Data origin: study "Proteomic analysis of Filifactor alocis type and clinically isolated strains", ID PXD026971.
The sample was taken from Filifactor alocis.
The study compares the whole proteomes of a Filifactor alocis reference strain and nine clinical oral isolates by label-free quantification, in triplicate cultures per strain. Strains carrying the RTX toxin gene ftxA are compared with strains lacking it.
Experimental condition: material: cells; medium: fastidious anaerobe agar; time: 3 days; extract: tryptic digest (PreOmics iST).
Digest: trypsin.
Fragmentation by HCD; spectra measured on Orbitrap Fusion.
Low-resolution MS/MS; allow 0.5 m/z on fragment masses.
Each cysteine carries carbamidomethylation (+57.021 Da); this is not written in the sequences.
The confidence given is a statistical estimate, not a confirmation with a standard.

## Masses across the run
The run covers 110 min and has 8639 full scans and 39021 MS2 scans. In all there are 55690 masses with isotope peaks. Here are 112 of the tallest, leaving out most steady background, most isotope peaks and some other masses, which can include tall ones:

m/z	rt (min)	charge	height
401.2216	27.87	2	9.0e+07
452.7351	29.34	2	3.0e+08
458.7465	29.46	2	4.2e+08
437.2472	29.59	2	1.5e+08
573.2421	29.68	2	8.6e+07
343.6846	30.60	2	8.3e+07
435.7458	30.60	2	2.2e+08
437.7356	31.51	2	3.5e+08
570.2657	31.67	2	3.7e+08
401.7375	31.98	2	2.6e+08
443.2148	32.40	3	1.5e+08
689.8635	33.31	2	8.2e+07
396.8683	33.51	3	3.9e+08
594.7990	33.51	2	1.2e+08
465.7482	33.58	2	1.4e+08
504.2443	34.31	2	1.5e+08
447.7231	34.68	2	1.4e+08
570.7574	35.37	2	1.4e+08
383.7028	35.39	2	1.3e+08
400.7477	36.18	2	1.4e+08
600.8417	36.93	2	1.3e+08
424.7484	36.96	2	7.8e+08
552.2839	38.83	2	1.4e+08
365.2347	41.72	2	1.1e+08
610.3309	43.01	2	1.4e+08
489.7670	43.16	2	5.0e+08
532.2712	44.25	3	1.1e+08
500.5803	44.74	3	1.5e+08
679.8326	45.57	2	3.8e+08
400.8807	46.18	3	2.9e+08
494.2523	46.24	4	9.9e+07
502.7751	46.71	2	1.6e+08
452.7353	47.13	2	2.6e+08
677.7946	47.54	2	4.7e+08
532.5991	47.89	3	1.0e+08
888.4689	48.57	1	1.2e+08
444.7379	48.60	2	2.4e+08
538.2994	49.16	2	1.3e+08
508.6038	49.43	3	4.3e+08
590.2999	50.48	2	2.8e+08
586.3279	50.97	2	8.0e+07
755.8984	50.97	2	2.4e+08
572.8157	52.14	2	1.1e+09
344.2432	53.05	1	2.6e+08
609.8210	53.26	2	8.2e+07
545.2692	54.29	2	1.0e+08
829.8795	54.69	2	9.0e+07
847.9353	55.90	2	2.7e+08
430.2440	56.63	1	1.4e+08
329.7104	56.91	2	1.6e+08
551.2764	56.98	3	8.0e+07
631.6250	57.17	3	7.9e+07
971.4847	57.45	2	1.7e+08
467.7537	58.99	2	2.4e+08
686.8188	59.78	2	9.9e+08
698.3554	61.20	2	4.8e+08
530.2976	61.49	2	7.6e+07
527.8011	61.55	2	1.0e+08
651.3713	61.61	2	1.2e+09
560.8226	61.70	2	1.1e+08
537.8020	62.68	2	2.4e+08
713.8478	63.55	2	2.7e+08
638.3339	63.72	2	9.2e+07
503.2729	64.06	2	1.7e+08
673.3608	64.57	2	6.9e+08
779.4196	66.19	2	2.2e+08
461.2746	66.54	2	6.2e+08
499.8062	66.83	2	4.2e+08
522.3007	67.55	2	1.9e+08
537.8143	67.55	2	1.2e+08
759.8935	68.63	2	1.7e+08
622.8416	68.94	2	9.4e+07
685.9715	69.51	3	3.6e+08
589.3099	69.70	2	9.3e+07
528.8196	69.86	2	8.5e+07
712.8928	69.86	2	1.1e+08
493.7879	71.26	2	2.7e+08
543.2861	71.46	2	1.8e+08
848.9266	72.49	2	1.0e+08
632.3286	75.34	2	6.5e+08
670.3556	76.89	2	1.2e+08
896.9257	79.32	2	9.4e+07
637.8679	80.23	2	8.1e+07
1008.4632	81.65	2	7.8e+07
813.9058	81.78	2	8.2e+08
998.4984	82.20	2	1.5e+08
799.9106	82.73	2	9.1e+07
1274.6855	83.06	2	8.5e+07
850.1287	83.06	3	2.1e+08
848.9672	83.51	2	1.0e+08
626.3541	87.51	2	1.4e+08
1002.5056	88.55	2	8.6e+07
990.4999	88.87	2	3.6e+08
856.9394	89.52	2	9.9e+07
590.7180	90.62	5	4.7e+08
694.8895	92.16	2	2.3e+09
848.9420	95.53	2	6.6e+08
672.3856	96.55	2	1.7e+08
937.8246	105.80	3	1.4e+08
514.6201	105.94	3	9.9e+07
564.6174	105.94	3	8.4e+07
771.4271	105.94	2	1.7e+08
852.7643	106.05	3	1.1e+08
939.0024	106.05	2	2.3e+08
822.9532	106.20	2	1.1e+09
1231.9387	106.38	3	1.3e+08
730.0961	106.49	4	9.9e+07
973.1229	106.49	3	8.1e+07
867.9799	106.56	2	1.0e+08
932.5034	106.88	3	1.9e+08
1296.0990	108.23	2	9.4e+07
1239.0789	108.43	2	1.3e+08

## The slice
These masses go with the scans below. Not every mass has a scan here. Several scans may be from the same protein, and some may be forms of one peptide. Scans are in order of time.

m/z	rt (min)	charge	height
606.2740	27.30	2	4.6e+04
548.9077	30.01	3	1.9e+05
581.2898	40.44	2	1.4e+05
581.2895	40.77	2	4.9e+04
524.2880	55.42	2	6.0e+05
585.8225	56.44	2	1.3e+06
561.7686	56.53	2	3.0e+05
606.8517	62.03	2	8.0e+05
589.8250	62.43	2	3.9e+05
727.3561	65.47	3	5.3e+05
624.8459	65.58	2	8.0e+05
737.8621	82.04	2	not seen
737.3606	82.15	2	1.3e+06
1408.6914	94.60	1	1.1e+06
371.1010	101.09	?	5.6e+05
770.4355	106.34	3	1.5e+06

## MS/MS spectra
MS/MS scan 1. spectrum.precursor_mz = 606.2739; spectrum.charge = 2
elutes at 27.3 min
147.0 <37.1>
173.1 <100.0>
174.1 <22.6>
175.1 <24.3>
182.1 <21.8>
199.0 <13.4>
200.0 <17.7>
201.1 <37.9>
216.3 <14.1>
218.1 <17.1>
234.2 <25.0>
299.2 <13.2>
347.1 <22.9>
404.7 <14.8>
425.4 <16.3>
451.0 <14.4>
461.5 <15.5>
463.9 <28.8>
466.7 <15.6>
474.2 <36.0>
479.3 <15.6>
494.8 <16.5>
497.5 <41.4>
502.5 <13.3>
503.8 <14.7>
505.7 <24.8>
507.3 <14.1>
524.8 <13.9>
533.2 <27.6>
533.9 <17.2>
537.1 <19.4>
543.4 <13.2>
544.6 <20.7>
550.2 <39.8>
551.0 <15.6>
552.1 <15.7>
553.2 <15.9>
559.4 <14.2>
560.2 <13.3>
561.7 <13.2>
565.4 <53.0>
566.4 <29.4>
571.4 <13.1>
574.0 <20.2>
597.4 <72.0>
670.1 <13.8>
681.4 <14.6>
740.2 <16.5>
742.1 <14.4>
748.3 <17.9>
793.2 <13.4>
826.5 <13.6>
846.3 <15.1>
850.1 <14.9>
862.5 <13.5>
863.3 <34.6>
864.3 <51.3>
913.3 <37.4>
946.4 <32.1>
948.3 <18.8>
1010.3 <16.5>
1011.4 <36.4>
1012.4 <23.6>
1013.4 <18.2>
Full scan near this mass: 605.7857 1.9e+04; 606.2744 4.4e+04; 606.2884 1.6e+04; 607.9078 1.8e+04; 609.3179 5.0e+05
Marked peaks: 175.1 -> y1, 451.0 -> y3, 550.2 -> y4, 826.5 -> y6, 913.3 -> y7, 200.0 -> b2, 299.2 -> b3, 182.1 -> b2-H2O, 533.2 -> y4-NH3 or y9-H2O^2, 597.4 -> prec-H2O^2
Interpretation: QAVSEM[Oxidation]VEM[Oxidation]R
Chance of being right: 99%

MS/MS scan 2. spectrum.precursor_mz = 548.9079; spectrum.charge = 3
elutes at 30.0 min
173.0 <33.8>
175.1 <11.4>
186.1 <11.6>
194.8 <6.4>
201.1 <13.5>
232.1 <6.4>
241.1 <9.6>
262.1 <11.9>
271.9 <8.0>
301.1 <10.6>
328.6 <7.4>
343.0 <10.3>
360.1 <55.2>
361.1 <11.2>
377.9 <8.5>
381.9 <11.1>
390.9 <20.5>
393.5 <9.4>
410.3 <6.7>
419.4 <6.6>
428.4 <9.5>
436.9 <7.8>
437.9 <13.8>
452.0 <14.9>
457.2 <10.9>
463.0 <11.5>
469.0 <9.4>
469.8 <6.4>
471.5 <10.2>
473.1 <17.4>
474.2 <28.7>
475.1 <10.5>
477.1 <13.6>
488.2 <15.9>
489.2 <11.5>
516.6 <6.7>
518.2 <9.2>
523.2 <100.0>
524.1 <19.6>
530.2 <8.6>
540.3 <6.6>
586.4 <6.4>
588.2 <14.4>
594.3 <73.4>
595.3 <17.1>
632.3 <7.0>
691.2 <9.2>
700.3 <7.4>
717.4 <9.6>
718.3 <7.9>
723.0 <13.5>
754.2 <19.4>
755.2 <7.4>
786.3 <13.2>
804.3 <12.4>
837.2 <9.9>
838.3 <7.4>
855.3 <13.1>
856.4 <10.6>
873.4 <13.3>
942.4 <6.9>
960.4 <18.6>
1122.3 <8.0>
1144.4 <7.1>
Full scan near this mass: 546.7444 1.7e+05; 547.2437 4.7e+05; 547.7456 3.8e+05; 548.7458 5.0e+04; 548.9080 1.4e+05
Marked peaks: 175.1 -> y1, 360.1 -> y3, 523.2 -> y4, 262.1 -> y4^2, 594.3 -> y5, 754.2 -> y6, 377.9 -> y6^2, 1144.4 -> y10, 723.0 -> y12^2, 201.1 -> b2, 588.2 -> b5, 717.4 -> b6, 804.3 -> b7, 1122.3 -> b10, 632.3 -> y11-H2O^2, 786.3 -> b7-H2O, 873.4 -> b8-H2O, 173.0 -> a2, 361.1 -> y3 M+1, 524.1 -> y4 M+1, 595.3 -> y5 M+1, 755.2 -> y6 M+1
Interpretation: SIYHSESSCAYANR
Chance of being right: 99%

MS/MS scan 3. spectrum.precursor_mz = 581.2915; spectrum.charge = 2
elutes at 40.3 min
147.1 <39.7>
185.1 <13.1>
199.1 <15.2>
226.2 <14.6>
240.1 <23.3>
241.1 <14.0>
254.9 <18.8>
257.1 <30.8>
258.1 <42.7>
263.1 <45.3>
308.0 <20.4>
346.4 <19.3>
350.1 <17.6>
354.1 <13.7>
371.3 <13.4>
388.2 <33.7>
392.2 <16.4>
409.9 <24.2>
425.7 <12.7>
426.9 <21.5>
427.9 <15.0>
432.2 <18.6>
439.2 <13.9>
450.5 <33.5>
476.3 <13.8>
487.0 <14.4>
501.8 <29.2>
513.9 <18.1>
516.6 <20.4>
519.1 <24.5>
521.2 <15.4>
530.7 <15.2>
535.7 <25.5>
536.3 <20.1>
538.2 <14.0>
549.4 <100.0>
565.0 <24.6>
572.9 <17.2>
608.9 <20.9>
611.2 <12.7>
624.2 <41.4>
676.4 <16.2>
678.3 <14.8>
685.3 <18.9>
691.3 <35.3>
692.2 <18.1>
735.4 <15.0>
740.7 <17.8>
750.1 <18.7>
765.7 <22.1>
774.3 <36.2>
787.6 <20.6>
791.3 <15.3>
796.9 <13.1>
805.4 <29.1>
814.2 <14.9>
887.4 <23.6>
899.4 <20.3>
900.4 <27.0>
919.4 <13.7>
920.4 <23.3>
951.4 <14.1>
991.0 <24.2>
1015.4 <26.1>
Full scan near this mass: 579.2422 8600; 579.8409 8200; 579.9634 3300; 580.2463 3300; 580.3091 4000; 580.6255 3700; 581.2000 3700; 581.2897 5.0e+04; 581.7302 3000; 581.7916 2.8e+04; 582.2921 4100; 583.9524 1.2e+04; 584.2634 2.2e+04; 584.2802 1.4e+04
Marked peaks: 147.1 -> y1, 388.2 -> y3, 624.2 -> y5, 899.4 -> y7, 450.5 -> y7^2, 263.1 -> b2, 538.2 -> b4, 774.3 -> b6, 887.4 -> b7, 1015.4 -> b8, 257.1 -> y2-H2O, 258.1 -> y2-NH3, 735.4 -> y6-NH3
Interpretation: M[Oxidation]DFQHVLQK
Chance of being right: 99%

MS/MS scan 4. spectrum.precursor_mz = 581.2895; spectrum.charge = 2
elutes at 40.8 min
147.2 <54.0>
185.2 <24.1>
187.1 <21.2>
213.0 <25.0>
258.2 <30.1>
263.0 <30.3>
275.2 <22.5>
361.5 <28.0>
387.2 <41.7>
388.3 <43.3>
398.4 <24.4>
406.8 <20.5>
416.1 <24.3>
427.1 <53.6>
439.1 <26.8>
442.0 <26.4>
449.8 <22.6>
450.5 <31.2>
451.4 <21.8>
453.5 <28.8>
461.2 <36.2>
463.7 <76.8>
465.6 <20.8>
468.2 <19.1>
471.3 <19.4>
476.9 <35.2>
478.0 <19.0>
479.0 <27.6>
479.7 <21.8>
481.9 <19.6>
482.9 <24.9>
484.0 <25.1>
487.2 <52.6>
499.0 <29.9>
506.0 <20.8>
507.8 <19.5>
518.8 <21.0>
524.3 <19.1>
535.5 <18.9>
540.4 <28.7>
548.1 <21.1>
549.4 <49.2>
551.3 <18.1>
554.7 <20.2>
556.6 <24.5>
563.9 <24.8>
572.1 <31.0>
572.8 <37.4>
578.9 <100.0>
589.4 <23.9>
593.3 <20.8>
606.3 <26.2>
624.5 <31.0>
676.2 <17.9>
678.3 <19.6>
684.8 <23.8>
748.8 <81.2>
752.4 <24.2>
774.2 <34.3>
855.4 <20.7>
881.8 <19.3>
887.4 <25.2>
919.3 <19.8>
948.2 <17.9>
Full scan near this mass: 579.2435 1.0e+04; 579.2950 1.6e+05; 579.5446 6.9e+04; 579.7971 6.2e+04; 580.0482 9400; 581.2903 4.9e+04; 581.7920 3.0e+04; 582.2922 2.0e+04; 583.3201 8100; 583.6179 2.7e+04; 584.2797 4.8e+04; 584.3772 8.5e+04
Same precursor as scan 3 and at about the same time. Recurring here: scan 3's b2, b6, b7, y1, y3, y5 and y7^2.
Marked peaks: 147.2 -> y1, 275.2 -> y2, 388.3 -> y3, 487.2 -> y4, 624.5 -> y5, 752.4 -> y6, 450.5 -> y7^2, 507.8 -> y8^2, 263.0 -> b2, 774.2 -> b6, 887.4 -> b7, 572.1 -> prec-H2O^2
Interpretation: M[Oxidation]DFQHVLQK
Chance of being right: 99%

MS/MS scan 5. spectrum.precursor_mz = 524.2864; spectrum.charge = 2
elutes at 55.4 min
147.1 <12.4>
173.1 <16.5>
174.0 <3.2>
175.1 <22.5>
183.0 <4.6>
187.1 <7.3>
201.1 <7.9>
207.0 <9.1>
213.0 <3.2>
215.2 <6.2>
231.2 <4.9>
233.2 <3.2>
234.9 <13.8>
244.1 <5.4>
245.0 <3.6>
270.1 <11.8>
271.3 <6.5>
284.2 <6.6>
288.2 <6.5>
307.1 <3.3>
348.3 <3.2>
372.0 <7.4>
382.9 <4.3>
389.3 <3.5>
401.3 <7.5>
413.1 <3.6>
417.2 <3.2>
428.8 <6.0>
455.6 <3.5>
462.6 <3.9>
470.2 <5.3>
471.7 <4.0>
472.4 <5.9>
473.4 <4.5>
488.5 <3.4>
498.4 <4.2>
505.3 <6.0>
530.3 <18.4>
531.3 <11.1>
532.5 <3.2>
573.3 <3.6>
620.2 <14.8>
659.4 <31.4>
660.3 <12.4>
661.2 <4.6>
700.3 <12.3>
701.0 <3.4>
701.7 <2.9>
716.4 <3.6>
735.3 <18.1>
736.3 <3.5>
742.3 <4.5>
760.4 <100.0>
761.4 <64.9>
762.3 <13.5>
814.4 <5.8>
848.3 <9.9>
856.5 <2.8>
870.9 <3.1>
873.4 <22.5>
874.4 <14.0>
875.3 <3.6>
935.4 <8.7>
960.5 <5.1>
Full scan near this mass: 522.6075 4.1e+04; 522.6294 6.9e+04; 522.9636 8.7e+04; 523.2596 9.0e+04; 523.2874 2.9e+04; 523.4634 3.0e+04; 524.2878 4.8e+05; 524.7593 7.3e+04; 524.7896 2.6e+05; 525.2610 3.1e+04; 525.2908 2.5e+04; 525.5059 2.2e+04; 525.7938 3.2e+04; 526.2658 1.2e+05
Marked peaks: 401.3 -> y3, 530.3 -> y4, 659.4 -> y5, 760.4 -> y6, 960.5 -> y8, 389.3 -> b4, 856.5 -> y7-NH3, 270.1 -> b3-H2O, 147.1 -> a2, 175.1 -> y1 or b2, 873.4 -> b8 or y7, 660.3 -> y5 M+1
Interpretation: SSITEEIIR
Chance of being right: 99%

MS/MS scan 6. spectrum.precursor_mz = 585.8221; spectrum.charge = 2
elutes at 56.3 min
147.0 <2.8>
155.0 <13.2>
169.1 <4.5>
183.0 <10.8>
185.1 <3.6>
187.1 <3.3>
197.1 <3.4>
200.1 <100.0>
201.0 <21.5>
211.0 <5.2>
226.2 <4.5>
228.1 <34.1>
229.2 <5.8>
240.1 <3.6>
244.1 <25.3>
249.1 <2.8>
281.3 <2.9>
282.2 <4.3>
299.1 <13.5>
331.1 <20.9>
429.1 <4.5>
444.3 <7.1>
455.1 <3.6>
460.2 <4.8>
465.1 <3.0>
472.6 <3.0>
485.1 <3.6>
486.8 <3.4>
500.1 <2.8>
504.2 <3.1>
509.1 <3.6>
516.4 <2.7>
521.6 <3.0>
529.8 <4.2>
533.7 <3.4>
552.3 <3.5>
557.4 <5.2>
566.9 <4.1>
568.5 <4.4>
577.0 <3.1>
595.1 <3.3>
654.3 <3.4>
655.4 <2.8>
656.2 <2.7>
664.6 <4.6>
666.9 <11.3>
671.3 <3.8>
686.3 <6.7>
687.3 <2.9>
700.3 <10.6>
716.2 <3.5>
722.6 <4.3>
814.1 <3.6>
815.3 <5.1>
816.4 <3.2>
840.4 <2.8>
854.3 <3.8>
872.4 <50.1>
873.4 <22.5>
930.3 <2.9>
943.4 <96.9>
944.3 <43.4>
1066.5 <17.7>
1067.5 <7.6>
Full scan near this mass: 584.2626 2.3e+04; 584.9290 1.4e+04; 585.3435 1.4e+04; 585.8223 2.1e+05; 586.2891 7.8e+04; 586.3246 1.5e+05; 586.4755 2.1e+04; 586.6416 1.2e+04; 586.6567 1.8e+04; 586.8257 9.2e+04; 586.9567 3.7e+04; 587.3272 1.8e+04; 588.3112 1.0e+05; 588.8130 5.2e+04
Marked peaks: 147.0 -> y1, 244.1 -> y2, 331.1 -> y3, 444.3 -> y4, 557.4 -> y5, 686.3 -> y6, 815.3 -> y7, 872.4 -> y8, 943.4 -> y9, 228.1 -> b2, 299.1 -> b3, 485.1 -> b5, 840.4 -> b8, 226.2 -> y2-H2O, 211.0 -> b2-NH3, 282.2 -> b3-NH3, 200.1 -> a2, 687.3 -> y6 M+1, 816.4 -> y7 M+1, 873.4 -> y8 M+1, 944.3 -> y9 M+1
Interpretation: NLAGEEILSPK
Chance of being right: 99%

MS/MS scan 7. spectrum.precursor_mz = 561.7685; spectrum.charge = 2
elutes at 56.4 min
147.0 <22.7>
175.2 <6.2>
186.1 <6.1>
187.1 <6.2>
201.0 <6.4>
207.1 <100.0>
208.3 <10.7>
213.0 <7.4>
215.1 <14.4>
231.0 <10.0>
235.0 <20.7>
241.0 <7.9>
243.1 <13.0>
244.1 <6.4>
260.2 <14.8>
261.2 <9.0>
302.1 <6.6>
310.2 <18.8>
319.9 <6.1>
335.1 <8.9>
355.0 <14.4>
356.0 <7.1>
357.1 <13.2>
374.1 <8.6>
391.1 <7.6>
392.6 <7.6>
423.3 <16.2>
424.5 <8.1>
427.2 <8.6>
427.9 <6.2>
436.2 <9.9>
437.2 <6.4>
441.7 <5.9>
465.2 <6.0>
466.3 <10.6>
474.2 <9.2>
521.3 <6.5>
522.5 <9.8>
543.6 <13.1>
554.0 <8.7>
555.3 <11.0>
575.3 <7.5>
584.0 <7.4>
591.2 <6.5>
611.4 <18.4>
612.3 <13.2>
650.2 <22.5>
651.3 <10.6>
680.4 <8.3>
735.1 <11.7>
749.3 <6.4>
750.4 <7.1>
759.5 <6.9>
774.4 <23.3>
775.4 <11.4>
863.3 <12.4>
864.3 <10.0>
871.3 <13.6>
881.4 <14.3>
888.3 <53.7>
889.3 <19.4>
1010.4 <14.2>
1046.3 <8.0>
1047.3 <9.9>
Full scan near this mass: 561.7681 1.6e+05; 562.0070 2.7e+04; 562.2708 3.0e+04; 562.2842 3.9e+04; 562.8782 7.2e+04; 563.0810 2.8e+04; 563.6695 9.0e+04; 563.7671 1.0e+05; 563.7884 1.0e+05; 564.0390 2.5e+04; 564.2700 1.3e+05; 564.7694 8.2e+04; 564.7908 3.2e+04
Marked peaks: 147.0 -> y1, 310.2 -> y2, 423.3 -> y3, 611.4 -> y5, 774.4 -> y6, 888.3 -> y7, 235.0 -> b2, 871.3 -> y7-NH3, 207.1 -> a2, 775.4 -> y6 M+1, 889.3 -> y7 M+1
Interpretation: AYNYGMLYK
Chance of being right: 99%

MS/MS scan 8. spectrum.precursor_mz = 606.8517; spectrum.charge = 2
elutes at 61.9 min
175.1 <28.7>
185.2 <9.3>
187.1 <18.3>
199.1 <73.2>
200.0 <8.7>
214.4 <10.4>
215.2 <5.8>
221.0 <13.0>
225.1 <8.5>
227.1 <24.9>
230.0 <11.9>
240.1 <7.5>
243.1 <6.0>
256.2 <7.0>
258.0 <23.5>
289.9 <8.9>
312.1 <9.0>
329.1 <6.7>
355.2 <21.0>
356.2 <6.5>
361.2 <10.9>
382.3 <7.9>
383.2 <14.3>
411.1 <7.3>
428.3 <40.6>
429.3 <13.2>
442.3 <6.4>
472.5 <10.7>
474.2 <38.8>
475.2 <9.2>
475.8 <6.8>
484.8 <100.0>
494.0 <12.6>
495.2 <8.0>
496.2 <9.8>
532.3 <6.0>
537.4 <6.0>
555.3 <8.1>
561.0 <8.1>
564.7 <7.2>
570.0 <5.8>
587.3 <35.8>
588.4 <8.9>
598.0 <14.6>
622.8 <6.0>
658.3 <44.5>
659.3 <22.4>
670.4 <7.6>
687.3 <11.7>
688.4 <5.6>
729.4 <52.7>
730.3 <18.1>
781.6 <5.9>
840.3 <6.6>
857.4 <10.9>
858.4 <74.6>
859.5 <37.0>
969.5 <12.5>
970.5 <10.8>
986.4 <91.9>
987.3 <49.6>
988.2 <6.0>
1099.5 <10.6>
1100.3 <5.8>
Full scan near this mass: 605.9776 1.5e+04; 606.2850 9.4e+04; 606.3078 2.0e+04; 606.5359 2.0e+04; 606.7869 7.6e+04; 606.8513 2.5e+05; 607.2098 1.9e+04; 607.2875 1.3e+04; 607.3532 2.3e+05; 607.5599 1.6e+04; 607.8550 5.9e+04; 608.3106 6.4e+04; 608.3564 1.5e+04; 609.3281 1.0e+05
Marked peaks: 175.1 -> y1, 361.2 -> y3, 474.2 -> y4, 587.3 -> y5, 658.3 -> y6, 729.4 -> y7, 858.4 -> y8, 986.4 -> y9, 1099.5 -> y10, 227.1 -> b2, 355.2 -> b3, 555.3 -> b5, 969.5 -> y9-NH3, 199.1 -> a2, 598.0 -> prec-H2O^2, 356.2 -> b3 M+1, 475.2 -> y4 M+1, 588.4 -> y5 M+1, 659.3 -> y6 M+1, 730.3 -> y7 M+1, 859.5 -> y8 M+1, 987.3 -> y9 M+1
Interpretation: IIQEAAILADR
Chance of being right: 99%

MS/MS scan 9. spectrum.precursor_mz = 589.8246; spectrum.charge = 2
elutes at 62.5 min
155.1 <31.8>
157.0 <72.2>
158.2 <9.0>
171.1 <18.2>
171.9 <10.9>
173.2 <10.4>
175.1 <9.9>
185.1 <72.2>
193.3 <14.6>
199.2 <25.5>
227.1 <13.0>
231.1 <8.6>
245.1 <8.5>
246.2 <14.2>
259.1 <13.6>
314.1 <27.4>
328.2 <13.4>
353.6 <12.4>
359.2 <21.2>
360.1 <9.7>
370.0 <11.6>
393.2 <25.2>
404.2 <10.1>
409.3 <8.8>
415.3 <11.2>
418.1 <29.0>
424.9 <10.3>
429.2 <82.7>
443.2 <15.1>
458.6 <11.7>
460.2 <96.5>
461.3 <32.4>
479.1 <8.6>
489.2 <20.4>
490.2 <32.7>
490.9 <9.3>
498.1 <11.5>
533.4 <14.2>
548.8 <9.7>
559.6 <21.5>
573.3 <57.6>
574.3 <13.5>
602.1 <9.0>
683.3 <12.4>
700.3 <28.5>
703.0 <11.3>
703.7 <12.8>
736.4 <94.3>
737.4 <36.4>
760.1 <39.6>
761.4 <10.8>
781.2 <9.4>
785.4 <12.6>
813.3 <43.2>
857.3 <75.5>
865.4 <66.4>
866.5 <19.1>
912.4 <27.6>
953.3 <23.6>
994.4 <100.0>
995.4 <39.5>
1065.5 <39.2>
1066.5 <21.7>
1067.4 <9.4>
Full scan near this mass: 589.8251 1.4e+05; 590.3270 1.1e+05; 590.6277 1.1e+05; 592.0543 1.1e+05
Marked peaks: 175.1 -> y1, 246.2 -> y2, 359.2 -> y3, 460.2 -> y4, 573.3 -> y5, 736.4 -> y6, 865.4 -> y7, 994.4 -> y8, 1065.5 -> y9, 533.4 -> y9^2, 185.1 -> b2, 314.1 -> b3, 443.2 -> b4, 415.3 -> a4, 157.0 -> a2 or y1-H2O, 461.3 -> y4 M+1, 574.3 -> y5 M+1, 737.4 -> y6 M+1, 866.5 -> y7 M+1, 995.4 -> y8 M+1, 1066.5 -> y9 M+1
Interpretation: LAEEYITIAR
Chance of being right: 99%

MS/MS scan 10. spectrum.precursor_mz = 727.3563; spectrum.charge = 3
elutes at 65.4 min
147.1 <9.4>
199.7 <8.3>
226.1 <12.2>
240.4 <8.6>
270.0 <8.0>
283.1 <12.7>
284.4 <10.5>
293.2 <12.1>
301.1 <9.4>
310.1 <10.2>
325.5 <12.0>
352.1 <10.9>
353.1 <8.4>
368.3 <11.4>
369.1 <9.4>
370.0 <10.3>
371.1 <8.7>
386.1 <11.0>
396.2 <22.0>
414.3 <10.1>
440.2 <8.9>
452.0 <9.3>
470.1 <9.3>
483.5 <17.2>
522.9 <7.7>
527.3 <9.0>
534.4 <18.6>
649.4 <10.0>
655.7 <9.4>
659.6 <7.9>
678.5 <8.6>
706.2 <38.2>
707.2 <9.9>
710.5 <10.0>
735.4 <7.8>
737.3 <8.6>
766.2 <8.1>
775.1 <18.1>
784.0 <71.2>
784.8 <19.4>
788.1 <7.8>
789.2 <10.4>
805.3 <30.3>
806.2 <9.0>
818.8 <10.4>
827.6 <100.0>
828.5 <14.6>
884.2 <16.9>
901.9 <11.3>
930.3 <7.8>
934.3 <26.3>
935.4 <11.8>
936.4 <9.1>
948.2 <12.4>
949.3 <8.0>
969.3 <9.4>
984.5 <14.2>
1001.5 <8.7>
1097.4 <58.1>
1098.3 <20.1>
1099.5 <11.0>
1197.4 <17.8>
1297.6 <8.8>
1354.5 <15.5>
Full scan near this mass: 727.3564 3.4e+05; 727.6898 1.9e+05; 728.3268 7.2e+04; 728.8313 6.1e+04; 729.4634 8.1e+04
Marked peaks: 147.1 -> y1, 310.1 -> y2, 706.2 -> y6, 805.3 -> y7, 934.3 -> y8, 1097.4 -> y9, 1297.6 -> y11, 1354.5 -> y12, 735.4 -> y13^2, 784.0 -> y14^2, 522.9 -> y14^3, 827.6 -> y15^2, 884.2 -> y16^2, 301.1 -> b4, 527.3 -> b6, 984.5 -> b11, 766.2 -> b16^2, 283.1 -> b4-H2O, 396.2 -> b5-H2O, 649.4 -> y11^2 or y5, 707.2 -> y6 M+1, 806.2 -> y7 M+1, 935.4 -> y8 M+1, 1098.3 -> y9 M+1
Interpretation: AGATLISPDGTVYEVGDSHYK
Chance of being right: 99%

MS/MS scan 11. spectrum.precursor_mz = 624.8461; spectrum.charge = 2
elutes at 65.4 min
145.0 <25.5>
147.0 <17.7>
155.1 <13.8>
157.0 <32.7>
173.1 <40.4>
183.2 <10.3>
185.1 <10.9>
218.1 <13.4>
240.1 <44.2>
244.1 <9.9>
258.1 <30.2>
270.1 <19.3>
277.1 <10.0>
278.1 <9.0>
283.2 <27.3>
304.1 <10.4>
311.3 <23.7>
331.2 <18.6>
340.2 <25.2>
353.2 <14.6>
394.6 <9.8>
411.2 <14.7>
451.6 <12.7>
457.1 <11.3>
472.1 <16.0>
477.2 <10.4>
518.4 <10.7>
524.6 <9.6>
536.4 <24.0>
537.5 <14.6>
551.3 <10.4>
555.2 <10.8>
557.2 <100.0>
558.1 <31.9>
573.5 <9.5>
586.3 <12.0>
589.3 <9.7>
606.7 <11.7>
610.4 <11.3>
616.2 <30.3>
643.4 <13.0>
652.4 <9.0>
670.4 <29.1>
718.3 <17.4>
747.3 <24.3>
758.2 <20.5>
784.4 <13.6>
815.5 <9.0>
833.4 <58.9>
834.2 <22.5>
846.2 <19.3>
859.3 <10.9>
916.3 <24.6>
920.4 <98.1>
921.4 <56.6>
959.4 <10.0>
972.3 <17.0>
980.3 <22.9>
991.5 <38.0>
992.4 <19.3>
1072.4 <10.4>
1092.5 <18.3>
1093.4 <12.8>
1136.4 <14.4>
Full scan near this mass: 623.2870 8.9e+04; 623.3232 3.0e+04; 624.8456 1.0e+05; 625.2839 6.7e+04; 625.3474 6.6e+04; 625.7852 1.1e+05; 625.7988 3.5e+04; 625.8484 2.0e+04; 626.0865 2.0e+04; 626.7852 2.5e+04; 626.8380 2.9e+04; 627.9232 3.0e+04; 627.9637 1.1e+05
Marked peaks: 147.0 -> y1, 218.1 -> y2, 331.2 -> y3, 557.2 -> y5, 670.4 -> y6, 833.4 -> y7, 920.4 -> y8, 991.5 -> y9, 1092.5 -> y10, 157.0 -> b2, 258.1 -> b3, 240.1 -> b3-H2O, 616.2 -> prec-H2O^2, 558.1 -> y5 M+1, 834.2 -> y7 M+1, 921.4 -> y8 M+1, 992.4 -> y9 M+1, 1093.4 -> y10 M+1
Interpretation: GVTASYIPELAK
Chance of being right: 99%

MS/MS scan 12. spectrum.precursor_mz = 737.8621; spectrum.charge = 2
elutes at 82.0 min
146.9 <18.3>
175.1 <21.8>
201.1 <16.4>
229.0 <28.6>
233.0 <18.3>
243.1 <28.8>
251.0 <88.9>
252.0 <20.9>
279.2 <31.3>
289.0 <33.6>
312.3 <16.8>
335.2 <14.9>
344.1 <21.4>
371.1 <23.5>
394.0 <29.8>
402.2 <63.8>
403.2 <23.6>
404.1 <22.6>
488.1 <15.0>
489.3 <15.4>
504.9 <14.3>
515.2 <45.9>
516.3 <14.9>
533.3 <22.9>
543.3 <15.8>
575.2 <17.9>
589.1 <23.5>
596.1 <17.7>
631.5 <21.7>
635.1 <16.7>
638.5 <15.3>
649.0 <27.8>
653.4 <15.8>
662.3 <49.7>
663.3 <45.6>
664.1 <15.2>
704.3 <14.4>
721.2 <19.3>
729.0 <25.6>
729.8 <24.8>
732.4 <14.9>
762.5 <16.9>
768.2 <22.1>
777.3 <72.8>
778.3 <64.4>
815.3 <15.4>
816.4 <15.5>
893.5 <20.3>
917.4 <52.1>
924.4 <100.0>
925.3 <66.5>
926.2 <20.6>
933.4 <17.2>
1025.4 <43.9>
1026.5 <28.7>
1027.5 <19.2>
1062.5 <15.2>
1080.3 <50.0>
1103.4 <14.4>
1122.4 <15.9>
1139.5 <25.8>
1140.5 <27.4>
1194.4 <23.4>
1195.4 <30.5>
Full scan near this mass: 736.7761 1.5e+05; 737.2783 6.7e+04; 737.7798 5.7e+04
Marked peaks: 175.1 -> y1, 289.0 -> y2, 402.2 -> y3, 515.2 -> y4, 662.3 -> y5, 777.3 -> y6, 924.4 -> y7, 1025.4 -> y8, 1139.5 -> y9, 335.2 -> b3, 403.2 -> y3 M+1, 516.3 -> y4 M+1, 925.3 -> y7 M+1, 1026.5 -> y8 M+1
Interpretation: YGNNTFDFILNR via the M+1 peak
Chance of being right: 99%

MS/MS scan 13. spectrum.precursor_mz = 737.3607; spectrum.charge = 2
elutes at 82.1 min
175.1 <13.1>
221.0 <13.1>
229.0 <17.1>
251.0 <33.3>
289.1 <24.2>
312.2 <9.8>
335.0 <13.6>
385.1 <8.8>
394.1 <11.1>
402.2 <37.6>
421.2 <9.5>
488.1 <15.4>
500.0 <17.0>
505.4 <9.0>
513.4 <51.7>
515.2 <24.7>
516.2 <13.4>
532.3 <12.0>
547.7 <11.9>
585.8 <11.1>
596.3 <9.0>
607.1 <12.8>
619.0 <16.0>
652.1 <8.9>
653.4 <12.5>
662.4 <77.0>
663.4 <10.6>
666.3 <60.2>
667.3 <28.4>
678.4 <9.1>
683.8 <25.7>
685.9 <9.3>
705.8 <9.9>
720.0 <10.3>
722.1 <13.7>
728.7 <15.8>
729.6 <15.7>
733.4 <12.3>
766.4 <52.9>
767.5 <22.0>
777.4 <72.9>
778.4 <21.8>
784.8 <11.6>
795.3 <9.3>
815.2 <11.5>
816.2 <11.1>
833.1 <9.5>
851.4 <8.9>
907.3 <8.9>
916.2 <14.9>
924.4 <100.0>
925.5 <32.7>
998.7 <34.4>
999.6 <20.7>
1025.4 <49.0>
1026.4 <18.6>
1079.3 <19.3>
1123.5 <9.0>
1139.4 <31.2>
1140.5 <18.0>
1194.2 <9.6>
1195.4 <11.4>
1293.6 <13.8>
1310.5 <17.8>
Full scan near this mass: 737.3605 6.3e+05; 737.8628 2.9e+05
Marked peaks: 175.1 -> y1, 289.1 -> y2, 402.2 -> y3, 515.2 -> y4, 662.4 -> y5, 777.4 -> y6, 924.4 -> y7, 1025.4 -> y8, 513.4 -> y8^2, 1139.4 -> y9, 1310.5 -> y11, 221.0 -> b2, 335.0 -> b3, 385.1 -> y3-NH3, 1293.6 -> y11-NH3, 663.4 -> y5 M+1, 778.4 -> y6 M+1, 925.5 -> y7 M+1, 1026.4 -> y8 M+1, 1140.5 -> y9 M+1
Interpretation: YGNNTFDFILNR
Chance of being right: 99%

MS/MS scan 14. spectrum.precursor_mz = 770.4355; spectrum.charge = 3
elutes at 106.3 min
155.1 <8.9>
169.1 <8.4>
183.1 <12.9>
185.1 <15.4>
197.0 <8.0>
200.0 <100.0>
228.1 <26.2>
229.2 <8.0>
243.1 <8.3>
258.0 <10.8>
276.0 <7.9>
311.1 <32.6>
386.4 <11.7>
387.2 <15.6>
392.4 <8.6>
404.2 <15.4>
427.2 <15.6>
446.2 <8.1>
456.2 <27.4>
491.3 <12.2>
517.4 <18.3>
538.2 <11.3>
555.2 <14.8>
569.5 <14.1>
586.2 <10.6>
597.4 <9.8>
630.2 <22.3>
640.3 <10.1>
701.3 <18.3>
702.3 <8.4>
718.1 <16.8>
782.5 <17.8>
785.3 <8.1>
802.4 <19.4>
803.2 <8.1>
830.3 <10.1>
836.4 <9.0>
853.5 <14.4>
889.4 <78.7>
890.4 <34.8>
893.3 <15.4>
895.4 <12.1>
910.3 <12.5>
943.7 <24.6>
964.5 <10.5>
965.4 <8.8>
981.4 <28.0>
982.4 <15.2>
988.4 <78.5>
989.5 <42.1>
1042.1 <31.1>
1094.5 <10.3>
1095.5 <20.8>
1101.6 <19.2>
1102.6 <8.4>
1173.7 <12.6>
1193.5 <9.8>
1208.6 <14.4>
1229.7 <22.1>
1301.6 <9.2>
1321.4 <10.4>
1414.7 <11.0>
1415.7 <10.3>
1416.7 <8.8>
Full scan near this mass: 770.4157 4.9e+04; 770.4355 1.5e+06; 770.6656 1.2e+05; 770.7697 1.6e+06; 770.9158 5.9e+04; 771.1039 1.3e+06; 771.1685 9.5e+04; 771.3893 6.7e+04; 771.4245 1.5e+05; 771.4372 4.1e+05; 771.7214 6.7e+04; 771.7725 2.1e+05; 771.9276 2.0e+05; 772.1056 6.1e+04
Marked peaks: 276.0 -> y2, 404.2 -> y3, 517.4 -> y4, 630.2 -> y5, 701.3 -> y6, 802.4 -> y7, 889.4 -> y8, 988.4 -> y9, 1101.6 -> y10, 1229.7 -> y12, 1414.7 -> y14, 943.7 -> y18^2, 228.1 -> b2, 538.2 -> b5, 782.5 -> b7, 895.4 -> b8, 569.5 -> b11^2, 1208.6 -> b12, 785.3 -> y7-NH3, 200.0 -> a2, 702.3 -> y6 M+1, 803.2 -> y7 M+1, 890.4 -> y8 M+1, 989.5 -> y9 M+1, 1102.6 -> y10 M+1, 1415.7 -> y14 M+1
Interpretation: NIPVNPFINAGAIVSTALLQEK
Chance of being right: 99%

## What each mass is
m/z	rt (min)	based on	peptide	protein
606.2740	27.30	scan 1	QAVSEM[Oxidation]VEM[Oxidation]R	TIGR00255 family protein (D6GR57)
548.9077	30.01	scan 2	SIYHSESSCAYANR	glsA
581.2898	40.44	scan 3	M[Oxidation]DFQHVLQK	glsA
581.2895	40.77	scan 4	M[Oxidation]DFQHVLQK	glsA
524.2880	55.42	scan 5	SSITEEIIR	TIGR00255 family protein (D6GR57)
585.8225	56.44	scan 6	NLAGEEILSPK	glsA
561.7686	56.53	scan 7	AYNYGMLYK	glsA
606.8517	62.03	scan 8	IIQEAAILADR	TIGR00255 family protein (D6GR57)
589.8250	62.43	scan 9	LAEEYITIAR	TIGR00255 family protein (D6GR57)
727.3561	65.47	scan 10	AGATLISPDGTVYEVGDSHYK	glsA
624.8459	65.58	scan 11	GVTASYIPELAK	glsA
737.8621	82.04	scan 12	YGNNTFDFILNR via the M+1 peak	glsA
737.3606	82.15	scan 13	YGNNTFDFILNR	glsA
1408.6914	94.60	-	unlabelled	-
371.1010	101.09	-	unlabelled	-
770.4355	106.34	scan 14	NIPVNPFINAGAIVSTALLQEK	glsA

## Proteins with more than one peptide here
- Scans 1, 5, 8 and 9: 4 peptides of TIGR00255 family protein (HMPREF0389_00061, D6GR57). These scans cover residues 83-92, 138-147 and 207-226 of its 293 residues.
- Scans 2, 3, 4, 6, 7, 10, 11, 12, 13 and 14: 8 peptides of Glutaminase (glsA, D6GQT8). These scans cover residues 1-18, 21-32, 38-58, 107-140, 155-168 and 219-229 of its 308 residues.